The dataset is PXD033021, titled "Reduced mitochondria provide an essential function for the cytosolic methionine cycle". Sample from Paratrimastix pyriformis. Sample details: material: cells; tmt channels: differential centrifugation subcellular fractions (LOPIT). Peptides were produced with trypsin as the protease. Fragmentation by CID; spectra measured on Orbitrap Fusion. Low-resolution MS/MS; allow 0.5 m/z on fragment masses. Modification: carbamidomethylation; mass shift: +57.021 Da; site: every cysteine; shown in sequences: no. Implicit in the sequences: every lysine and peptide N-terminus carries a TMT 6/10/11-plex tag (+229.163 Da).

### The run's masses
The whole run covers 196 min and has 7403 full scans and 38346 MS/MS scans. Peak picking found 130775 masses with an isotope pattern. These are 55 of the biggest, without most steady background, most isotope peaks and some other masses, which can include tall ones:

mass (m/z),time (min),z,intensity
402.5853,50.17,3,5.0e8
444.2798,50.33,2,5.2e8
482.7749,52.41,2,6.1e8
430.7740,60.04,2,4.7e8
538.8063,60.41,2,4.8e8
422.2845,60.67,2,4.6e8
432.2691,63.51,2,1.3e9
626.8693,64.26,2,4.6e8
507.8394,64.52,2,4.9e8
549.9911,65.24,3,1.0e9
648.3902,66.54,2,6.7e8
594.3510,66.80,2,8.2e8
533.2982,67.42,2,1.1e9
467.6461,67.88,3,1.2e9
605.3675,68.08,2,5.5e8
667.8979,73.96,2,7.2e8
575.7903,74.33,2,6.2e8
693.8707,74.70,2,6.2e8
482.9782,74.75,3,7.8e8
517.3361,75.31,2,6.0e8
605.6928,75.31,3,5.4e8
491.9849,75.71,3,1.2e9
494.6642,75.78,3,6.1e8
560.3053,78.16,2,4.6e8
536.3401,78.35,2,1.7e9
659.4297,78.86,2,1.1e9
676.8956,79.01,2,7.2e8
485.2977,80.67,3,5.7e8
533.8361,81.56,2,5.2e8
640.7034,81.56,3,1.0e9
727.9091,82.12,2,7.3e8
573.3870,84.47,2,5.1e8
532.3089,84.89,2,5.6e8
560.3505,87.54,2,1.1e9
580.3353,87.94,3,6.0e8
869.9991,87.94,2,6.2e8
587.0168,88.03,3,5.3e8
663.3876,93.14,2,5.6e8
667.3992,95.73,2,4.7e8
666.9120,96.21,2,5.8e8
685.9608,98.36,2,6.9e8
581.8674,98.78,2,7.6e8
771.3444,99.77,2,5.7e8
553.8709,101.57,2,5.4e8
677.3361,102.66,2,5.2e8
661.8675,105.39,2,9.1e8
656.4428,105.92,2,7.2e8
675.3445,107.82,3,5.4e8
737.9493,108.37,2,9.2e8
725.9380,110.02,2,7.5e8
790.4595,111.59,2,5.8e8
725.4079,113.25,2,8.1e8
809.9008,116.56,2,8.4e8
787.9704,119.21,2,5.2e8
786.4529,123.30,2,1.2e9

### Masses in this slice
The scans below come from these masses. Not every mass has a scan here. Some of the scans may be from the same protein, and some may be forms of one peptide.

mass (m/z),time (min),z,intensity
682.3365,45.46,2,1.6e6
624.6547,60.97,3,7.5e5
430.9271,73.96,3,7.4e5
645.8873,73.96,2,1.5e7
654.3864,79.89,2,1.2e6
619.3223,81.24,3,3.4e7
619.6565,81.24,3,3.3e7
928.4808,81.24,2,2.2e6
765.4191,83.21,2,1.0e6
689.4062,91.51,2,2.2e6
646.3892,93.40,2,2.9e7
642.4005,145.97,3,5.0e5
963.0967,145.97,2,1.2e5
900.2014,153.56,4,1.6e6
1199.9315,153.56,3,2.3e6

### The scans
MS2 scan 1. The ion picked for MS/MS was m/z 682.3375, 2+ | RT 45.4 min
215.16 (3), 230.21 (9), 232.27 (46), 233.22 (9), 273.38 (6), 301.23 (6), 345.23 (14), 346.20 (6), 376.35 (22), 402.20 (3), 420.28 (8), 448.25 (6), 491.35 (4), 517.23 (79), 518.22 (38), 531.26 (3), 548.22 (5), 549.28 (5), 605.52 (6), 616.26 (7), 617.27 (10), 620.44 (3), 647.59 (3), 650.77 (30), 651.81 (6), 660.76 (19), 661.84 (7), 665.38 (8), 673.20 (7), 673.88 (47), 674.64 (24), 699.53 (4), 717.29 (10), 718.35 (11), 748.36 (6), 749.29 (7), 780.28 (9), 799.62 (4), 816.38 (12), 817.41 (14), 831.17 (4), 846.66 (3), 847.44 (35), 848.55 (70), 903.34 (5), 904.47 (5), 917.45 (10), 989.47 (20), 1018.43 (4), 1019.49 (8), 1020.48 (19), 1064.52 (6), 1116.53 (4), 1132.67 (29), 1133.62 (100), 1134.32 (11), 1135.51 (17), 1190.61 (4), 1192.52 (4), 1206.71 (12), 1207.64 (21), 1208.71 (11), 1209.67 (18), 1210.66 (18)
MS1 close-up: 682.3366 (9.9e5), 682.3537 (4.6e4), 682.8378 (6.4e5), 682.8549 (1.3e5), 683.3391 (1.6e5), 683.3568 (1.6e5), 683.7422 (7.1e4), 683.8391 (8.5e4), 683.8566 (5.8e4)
Peak labels: y2 at 232.27 | y5 at 548.22 | y7 at 748.36 | y8 at 847.44 | y10 at 1019.49 | b1 at 345.23 | b2 at 402.20 | b3 at 517.23 | b4 at 616.26 | b5 at 717.29 | b6 at 816.38 | b7 at 903.34 | b9 at 1132.67 | y2-NH3 at 215.16 | y5-NH3 at 531.26 | b5-H2O at 699.53 | a8 at 989.47
Best hit: DGDVTVSNDGR, 99%
From: T-complex protein 1 subunit epsilon (PAPYR_797, A0ABQ8UUH6)

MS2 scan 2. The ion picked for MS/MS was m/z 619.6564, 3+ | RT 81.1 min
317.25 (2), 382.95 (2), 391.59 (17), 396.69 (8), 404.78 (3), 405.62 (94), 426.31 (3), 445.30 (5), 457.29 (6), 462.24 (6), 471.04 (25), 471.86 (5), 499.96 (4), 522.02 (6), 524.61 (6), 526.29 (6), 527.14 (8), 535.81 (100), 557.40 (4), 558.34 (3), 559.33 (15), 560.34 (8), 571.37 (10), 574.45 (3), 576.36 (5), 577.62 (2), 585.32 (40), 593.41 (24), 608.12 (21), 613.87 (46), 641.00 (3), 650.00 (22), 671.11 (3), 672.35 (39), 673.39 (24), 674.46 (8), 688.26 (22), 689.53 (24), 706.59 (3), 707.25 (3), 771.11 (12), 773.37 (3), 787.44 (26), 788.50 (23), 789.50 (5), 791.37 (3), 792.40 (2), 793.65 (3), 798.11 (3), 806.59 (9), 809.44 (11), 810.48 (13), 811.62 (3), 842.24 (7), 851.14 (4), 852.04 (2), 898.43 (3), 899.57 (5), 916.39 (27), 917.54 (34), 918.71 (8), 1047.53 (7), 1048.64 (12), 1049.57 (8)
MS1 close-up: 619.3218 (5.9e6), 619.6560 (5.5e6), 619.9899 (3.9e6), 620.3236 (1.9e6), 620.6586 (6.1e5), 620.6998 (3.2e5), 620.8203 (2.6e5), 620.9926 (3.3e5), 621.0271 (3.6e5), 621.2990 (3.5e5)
Peak labels: y3 at 317.25 | y4 at 445.30 | y5 at 559.33 | y6 at 688.26 | y7 at 787.44 | y8 at 916.39 | y9 at 1047.53 | b3 at 557.40 | b4 at 672.35 | b5 at 809.44 | b5 2+ at 405.62 | b6 2+ at 471.04 | y8-H2O at 898.43 | b2-H2O at 426.31
Best hit: TILDHMEVENQAAR picked at isotope +1, 90% or TILDHMEVEN[Deamidated]QAAR, 5%
From: T-complex protein 1 subunit epsilon (PAPYR_797, A0ABQ8UUH6)

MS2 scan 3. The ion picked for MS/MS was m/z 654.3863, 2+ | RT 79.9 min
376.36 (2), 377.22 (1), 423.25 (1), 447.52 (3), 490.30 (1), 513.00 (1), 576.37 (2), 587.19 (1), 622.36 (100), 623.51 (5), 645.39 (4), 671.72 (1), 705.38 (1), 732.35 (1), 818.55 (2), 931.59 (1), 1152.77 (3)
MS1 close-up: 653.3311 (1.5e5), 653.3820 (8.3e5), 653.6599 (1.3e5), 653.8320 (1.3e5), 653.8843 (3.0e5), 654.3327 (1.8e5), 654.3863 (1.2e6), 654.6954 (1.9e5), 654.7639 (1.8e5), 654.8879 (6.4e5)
Peak labels: y1 at 376.36 | y2 at 447.52 | y3 at 576.37 | b2 at 490.30 | prec-H2O 2+ at 645.39
Best hit: M[Oxidation]LLEEAK, 90%
From: T-complex protein 1 subunit epsilon (PAPYR_797, A0ABQ8UUH6)

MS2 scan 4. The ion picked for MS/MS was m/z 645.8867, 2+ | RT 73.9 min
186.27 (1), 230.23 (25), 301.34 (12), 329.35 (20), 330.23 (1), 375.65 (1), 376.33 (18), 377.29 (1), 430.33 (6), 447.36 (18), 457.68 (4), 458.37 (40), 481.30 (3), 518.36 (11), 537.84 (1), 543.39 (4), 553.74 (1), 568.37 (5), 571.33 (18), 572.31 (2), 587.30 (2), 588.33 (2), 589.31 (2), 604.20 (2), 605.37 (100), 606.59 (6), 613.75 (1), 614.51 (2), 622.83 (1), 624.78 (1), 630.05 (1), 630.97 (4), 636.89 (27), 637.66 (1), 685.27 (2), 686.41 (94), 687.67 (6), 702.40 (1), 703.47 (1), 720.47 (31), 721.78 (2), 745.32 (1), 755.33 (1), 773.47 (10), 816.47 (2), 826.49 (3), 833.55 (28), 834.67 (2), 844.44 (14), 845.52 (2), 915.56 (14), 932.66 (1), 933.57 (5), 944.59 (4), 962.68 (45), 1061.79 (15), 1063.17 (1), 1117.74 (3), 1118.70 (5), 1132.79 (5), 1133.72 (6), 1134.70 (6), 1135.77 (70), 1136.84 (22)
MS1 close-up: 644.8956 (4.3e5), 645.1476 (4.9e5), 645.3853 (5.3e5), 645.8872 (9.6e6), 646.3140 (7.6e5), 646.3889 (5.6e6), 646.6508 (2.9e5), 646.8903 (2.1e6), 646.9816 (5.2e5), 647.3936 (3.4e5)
Peak labels: y1 at 376.33 | y2 at 447.36 | y3 at 518.36 | y4 at 605.37 | y5 at 720.47 | y6 at 833.55 | y7 at 962.68 | b1 at 329.35 | b2 at 458.37 | b3 at 571.33 | b4 at 686.41 | b5 at 773.47 | b6 at 844.44 | b7 at 915.56 | y4-H2O at 587.30 | y7-H2O at 944.59 | b6-H2O at 826.49 | a1 at 301.34 | a3 at 543.39 | prec-H2O 2+ at 636.89 | y1 isotope at 377.29 | b3 isotope at 572.31 | y6 isotope at 834.67 | b6 isotope at 845.52
Best hit: VEIDSAAK, 99%
From: T-complex protein 1 subunit epsilon (PAPYR_797, A0ABQ8UUH6)

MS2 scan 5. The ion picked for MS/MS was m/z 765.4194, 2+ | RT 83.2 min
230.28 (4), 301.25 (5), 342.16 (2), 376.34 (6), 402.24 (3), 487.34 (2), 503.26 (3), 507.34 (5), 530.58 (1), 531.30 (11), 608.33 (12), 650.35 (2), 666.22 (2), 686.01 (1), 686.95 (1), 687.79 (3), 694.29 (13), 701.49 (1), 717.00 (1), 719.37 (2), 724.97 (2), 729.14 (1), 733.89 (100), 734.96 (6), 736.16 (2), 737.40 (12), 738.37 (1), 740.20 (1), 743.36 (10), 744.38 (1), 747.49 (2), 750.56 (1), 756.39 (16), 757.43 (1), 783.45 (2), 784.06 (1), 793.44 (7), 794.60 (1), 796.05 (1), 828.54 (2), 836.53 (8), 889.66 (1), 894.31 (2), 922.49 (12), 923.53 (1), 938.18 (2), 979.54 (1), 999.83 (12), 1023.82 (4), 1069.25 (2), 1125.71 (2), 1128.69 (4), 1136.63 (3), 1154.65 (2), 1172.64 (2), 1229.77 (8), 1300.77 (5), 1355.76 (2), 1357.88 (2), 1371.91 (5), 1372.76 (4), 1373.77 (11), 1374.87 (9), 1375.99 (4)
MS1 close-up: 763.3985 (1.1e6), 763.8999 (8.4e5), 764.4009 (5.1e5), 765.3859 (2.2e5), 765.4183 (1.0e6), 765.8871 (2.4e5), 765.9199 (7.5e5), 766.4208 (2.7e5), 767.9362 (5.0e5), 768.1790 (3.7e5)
Peak labels: y1 at 376.34 | y2 at 507.34 | y3 at 608.33 | y4 at 737.40 | y5 at 836.53 | y7 at 1128.69 | y8 at 1229.77 | b1 at 301.25 | b2 at 402.24 | b3 at 531.30 | b4 at 694.29 | b5 at 793.44 | b6 at 922.49 | b8-H2O at 1136.63 | a3 at 503.26 | prec-H2O 2+ at 756.39 | y4 isotope at 738.37 | b5 isotope at 794.60 | b6 isotope at 923.53
Best hit: ATEYVETMK, 99%
From: NADPH--hemoprotein reductase (PAPYR_1278, A0ABQ8USJ2)

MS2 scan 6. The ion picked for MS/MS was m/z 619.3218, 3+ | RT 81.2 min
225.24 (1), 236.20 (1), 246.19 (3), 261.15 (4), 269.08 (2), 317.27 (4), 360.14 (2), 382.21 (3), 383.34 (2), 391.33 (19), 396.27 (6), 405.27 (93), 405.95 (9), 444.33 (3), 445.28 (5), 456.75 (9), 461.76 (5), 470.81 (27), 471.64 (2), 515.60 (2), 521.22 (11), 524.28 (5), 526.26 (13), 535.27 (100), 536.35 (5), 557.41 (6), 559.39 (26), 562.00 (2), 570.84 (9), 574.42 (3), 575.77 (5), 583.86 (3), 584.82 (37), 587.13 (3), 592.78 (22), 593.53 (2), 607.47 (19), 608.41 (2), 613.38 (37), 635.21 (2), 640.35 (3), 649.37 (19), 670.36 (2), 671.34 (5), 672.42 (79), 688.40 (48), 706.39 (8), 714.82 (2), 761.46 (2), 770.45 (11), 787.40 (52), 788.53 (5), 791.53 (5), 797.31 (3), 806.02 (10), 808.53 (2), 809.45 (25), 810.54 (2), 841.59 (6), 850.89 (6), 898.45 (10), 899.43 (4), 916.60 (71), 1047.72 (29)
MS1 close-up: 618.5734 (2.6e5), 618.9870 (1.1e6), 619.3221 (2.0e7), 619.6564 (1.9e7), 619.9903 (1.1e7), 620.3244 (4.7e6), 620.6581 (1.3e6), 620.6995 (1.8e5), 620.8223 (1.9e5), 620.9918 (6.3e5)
Peak labels: y2 at 246.19 | y3 at 317.27 | y4 at 445.28 | y5 at 559.39 | y6 at 688.40 | y7 at 787.40 | y8 at 916.60 | y9 at 1047.72 | y9 2+ at 524.28 | y10 2+ at 592.78 | b2 at 444.33 | b3 at 557.41 | b4 at 672.42 | b5 at 809.45 | b5 2+ at 405.27 | b6 2+ at 470.81 | b7 2+ at 535.27 | b8 2+ at 584.82 | b9 2+ at 649.37 | b10 2+ at 706.39 | b12 2+ at 806.02 | b13 2+ at 841.59 | y6-H2O at 670.36 | y6-NH3 at 671.34 | y8-H2O at 898.45 | y10-H2O 2+ at 583.86 | b5-H2O at 791.53 | b7-H2O 2+ at 526.26 | b11-H2O 2+ at 761.46 | b11 2+ or y7-NH3 at 770.45 | prec-H2O 3+ at 613.38 | y7 isotope at 788.53 | b5 isotope at 810.54 | y8-H2O isotope at 899.43
Best hit: TILDHMEVENQAAR, 99%
From: T-complex protein 1 subunit epsilon (PAPYR_797, A0ABQ8UUH6)

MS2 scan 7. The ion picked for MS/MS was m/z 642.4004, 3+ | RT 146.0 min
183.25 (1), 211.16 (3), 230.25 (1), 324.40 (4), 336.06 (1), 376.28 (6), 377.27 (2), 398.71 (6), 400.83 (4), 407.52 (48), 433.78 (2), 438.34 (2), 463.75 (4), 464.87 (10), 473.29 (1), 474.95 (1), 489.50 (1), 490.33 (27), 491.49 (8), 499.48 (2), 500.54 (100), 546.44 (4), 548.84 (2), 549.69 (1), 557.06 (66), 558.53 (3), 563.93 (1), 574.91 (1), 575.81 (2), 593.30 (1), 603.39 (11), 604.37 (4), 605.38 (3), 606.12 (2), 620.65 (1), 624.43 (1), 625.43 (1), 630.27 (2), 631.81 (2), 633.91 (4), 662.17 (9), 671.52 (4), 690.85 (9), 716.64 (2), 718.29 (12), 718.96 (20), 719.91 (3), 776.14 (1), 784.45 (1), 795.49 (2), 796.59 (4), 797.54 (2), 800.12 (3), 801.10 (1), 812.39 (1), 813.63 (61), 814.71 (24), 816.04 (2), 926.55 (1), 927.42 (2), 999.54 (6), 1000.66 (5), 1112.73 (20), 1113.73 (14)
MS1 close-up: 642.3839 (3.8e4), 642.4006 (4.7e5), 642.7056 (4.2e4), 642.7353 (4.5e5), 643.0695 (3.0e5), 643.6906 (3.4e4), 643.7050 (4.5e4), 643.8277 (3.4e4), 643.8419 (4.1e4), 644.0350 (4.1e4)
Peak labels: y1 at 376.28 | y2 at 490.33 | y3 at 603.39 | y4 at 716.64 | y5 at 813.63 | y5 2+ at 407.52 | y6 2+ at 463.75 | b4 at 558.53 | b5 at 671.52 | b7 2+ at 464.87 | b8 at 999.54 | b8 2+ at 500.54 | b9 at 1112.73 | b9 2+ at 557.06 | b11 2+ at 662.17 | b12 2+ at 718.29 | y5-NH3 at 796.59 | y1 isotope at 377.27 | y3 isotope at 604.37 | y5-NH3 isotope at 797.54 | y5 isotope at 814.71 | b9 isotope at 1113.73
Best hit: AGSLLEQALPLINK, 99%
From: T-complex protein 1 subunit epsilon (PAPYR_797, A0ABQ8UUH6)

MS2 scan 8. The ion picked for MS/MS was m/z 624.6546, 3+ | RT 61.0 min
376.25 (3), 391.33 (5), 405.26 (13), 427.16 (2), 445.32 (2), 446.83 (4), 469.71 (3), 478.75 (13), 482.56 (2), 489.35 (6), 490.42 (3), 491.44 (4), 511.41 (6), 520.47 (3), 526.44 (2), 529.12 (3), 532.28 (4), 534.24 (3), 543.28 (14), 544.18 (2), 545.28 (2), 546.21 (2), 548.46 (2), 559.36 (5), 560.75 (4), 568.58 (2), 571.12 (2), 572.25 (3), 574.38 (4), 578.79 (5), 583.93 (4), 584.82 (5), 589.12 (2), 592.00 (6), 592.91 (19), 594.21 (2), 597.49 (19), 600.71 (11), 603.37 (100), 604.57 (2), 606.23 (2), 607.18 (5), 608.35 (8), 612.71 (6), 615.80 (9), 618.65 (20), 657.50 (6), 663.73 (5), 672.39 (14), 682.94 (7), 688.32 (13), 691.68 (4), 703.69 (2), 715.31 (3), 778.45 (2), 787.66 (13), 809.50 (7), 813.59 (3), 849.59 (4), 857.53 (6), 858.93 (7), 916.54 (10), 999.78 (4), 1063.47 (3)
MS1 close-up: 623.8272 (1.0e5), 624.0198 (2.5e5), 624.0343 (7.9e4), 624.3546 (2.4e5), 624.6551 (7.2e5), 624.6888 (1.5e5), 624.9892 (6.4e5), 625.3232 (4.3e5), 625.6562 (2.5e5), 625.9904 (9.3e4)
Compared with scan 6, this peptide measures about 16.00 Da heavier. The peaks in common include scan 6's b4, b5, b5 2+, y4, y5, y6 and y8. Shifted by that mass, divided by the ion's charge: that scan's b6 2+ to 478.75, b7 2+ to 543.28, b8 2+ to 592.91, b9 2+ to 657.50, b13 2+ to 849.59.
Peak labels: y4 at 445.32 | y5 at 559.36 | y6 at 688.32 | y8 at 916.54 | y9 at 1063.47 | y9 2+ at 532.28 | y10 2+ at 600.71 | b4 at 672.39 | b5 at 809.50 | b5 2+ at 405.26 | b6 2+ at 478.75 | b7 2+ at 543.28 | b8 2+ at 592.91 | b9 2+ at 657.50 | b11 2+ at 778.45 | b13 2+ at 849.59 | prec-H2O 3+ at 618.65
Best hit: TILDHM[Oxidation]EVENQAAR, 99%
From: T-complex protein 1 subunit epsilon (PAPYR_797, A0ABQ8UUH6)

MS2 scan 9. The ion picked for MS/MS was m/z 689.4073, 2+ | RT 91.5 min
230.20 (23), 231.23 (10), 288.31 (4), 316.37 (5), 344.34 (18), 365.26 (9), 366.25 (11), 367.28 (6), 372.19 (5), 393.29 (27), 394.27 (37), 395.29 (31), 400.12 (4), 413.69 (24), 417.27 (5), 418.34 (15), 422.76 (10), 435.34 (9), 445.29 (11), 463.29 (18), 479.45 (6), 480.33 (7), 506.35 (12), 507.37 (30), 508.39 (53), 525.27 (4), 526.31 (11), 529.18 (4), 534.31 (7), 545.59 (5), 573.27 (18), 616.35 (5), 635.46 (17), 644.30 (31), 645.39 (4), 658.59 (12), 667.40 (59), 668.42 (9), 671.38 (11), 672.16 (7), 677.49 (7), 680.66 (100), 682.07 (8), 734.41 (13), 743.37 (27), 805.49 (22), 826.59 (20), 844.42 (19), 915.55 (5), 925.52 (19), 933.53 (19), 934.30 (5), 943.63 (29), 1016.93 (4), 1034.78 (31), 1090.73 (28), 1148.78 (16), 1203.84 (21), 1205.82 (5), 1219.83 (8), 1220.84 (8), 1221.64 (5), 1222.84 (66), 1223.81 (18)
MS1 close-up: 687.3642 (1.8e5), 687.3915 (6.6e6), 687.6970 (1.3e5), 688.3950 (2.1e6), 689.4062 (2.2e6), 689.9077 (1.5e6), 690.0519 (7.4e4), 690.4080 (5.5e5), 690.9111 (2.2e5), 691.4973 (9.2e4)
Peak labels: y2 at 288.31 | y3 at 435.34 | y4 at 534.31 | y5 at 635.46 | y6 at 734.41 | y7 at 805.49 | y8 at 933.53 | y9 at 1034.78 | b1 at 344.34 | b2 at 445.29 | b3 at 573.27 | b4 at 644.30 | b5 at 743.37 | b6 at 844.42 | b7 at 943.63 | b8 at 1090.73 | b9 at 1203.84 | y3-NH3 at 418.34 | y7-H2O 2+ at 394.27 | b6-H2O at 826.59 | b7-H2O at 925.52 | a1 at 316.37 | a4 at 616.35 | prec-H2O 2+ at 680.66 | b4 isotope at 645.39
Best hit: NTQAVTVFIR, 99%
From: T-complex protein 1 subunit epsilon (PAPYR_797, A0ABQ8UUH6)

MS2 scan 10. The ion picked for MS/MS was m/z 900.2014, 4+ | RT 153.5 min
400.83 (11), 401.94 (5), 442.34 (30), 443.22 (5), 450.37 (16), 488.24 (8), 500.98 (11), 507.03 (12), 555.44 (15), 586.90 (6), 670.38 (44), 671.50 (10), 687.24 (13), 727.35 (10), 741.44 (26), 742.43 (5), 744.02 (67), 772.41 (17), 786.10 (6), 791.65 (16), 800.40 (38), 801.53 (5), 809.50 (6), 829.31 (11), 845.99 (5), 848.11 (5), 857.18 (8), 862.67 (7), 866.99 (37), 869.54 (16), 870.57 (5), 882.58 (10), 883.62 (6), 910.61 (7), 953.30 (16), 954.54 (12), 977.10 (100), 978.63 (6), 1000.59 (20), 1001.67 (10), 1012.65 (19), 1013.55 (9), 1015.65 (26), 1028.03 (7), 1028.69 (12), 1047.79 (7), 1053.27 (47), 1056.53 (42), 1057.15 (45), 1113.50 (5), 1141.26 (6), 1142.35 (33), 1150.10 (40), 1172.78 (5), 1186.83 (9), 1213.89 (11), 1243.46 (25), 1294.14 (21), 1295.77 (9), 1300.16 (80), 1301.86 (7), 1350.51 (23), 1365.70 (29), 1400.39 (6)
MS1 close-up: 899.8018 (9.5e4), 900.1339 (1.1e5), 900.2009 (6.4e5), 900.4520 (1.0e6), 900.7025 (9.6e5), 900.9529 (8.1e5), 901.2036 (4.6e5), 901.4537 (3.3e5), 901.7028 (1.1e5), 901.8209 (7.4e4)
Peak labels: y4 at 442.34 | y5 at 555.44 | y6 at 670.38 | y7 at 741.44 | y8 at 869.54 | y9 at 1000.59 | y9 2+ at 500.98 | y18 2+ at 1028.03 | y19 2+ at 1056.53 | y21 2+ at 1213.89 | y21 3+ at 809.50 | y23 2+ at 1350.51 | b6 at 800.40 | b6 2+ at 400.83 | b7 2+ at 450.37 | b8 at 1012.65 | b8 2+ at 507.03 | b9 at 1172.78 | b9 2+ at 586.90 | b11 2+ at 744.02 | b13 2+ at 845.99 | b19 2+ at 1186.83 | b20 2+ at 1243.46 | b7-NH3 at 882.58 | b12 2+ or a6 at 772.41 | y4 isotope at 443.22 | y6 isotope at 671.50 | y7 isotope at 742.43 | b6 isotope at 801.53 | y8 isotope at 870.57 | b7-NH3 isotope at 883.62 | y9 isotope at 1001.67 | b8 isotope at 1013.55
Best hit: QSGANLVLCQWGFDDEANHLLMQADLPAVR, 99%
From: T-complex protein 1 subunit epsilon (PAPYR_797, A0ABQ8UUH6)

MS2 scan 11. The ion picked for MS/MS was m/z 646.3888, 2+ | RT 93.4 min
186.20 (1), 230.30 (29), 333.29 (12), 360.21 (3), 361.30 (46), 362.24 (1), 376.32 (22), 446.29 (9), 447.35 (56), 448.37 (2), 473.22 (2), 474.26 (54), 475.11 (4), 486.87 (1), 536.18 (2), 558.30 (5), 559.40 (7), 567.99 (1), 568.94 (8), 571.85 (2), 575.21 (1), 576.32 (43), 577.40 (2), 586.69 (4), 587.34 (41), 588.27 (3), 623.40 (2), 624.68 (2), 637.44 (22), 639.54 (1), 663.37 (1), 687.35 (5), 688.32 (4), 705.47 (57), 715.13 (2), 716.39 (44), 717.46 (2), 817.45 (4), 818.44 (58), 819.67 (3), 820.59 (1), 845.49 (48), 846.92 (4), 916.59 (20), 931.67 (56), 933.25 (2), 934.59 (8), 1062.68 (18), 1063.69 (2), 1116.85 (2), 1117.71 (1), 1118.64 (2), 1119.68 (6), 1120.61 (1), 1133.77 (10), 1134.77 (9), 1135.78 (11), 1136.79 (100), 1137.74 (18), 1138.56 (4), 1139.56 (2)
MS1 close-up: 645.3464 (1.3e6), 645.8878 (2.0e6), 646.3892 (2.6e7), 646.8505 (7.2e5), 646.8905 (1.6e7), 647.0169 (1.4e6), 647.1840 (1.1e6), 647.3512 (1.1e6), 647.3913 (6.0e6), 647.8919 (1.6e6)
Against scan 3, the neutral mass is about 16.00 Da lighter. Recurring here: that scan's y1, y2 and y3. Moved by the same mass: scan 3's b2 to 474.26.
Peak labels: y1 at 376.32 | y2 at 447.35 | y3 at 576.32 | y4 at 705.47 | y5 at 818.44 | y6 at 931.67 | b1 at 361.30 | b2 at 474.26 | b3 at 587.34 | b4 at 716.39 | b5 at 845.49 | b6 at 916.59 | y3-H2O at 558.30 | y4-H2O at 687.35 | a1 at 333.29 | a2 at 446.29 | a5 at 817.45 | prec-H2O 2+ at 637.44 | b1 isotope at 362.24 | y2 isotope at 448.37 | b2 isotope at 475.11 | y3 isotope at 577.40 | b3 isotope at 588.27 | b4 isotope at 717.46
Best hit: MLLEEAK, 99%
From: T-complex protein 1 subunit epsilon (PAPYR_797, A0ABQ8UUH6)

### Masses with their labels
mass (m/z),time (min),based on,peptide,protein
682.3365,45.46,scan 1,DGDVTVSNDGR,T-complex protein 1 subunit epsilon (A0ABQ8UUH6)
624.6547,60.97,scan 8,TILDHM[Oxidation]EVENQAAR,T-complex protein 1 subunit epsilon (A0ABQ8UUH6)
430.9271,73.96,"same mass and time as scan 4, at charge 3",VEIDSAAK,T-complex protein 1 subunit epsilon (A0ABQ8UUH6)
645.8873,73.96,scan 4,VEIDSAAK,T-complex protein 1 subunit epsilon (A0ABQ8UUH6)
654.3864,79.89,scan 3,M[Oxidation]LLEEAK,T-complex protein 1 subunit epsilon (A0ABQ8UUH6)
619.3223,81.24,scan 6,TILDHMEVENQAAR,T-complex protein 1 subunit epsilon (A0ABQ8UUH6)
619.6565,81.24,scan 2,TILDHMEVENQAAR picked at isotope +1,T-complex protein 1 subunit epsilon (A0ABQ8UUH6)
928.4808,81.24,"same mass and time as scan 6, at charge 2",TILDHMEVENQAAR,T-complex protein 1 subunit epsilon (A0ABQ8UUH6)
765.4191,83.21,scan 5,ATEYVETMK,NADPH--hemoprotein reductase (A0ABQ8USJ2)
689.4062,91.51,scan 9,NTQAVTVFIR,T-complex protein 1 subunit epsilon (A0ABQ8UUH6)
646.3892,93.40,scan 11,MLLEEAK,T-complex protein 1 subunit epsilon (A0ABQ8UUH6)
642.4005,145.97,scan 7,AGSLLEQALPLINK,T-complex protein 1 subunit epsilon (A0ABQ8UUH6)
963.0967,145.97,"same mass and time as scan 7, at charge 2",AGSLLEQALPLINK,T-complex protein 1 subunit epsilon (A0ABQ8UUH6)
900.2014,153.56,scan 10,QSGANLVLCQWGFDDEANHLLMQADLPAVR,T-complex protein 1 subunit epsilon (A0ABQ8UUH6)
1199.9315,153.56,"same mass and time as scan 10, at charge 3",QSGANLVLCQWGFDDEANHLLMQADLPAVR,T-complex protein 1 subunit epsilon (A0ABQ8UUH6)

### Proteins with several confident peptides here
- Scans 1, 2, 3, 4, 6, 7, 8, 9, 10 and 11: 7 peptides of T-complex protein 1 subunit epsilon (PAPYR_797, A0ABQ8UUH6). These scans cover residues 65-89, 113-126, 266-273, 294-323, 380-389 and 394-400 of its 543 residues.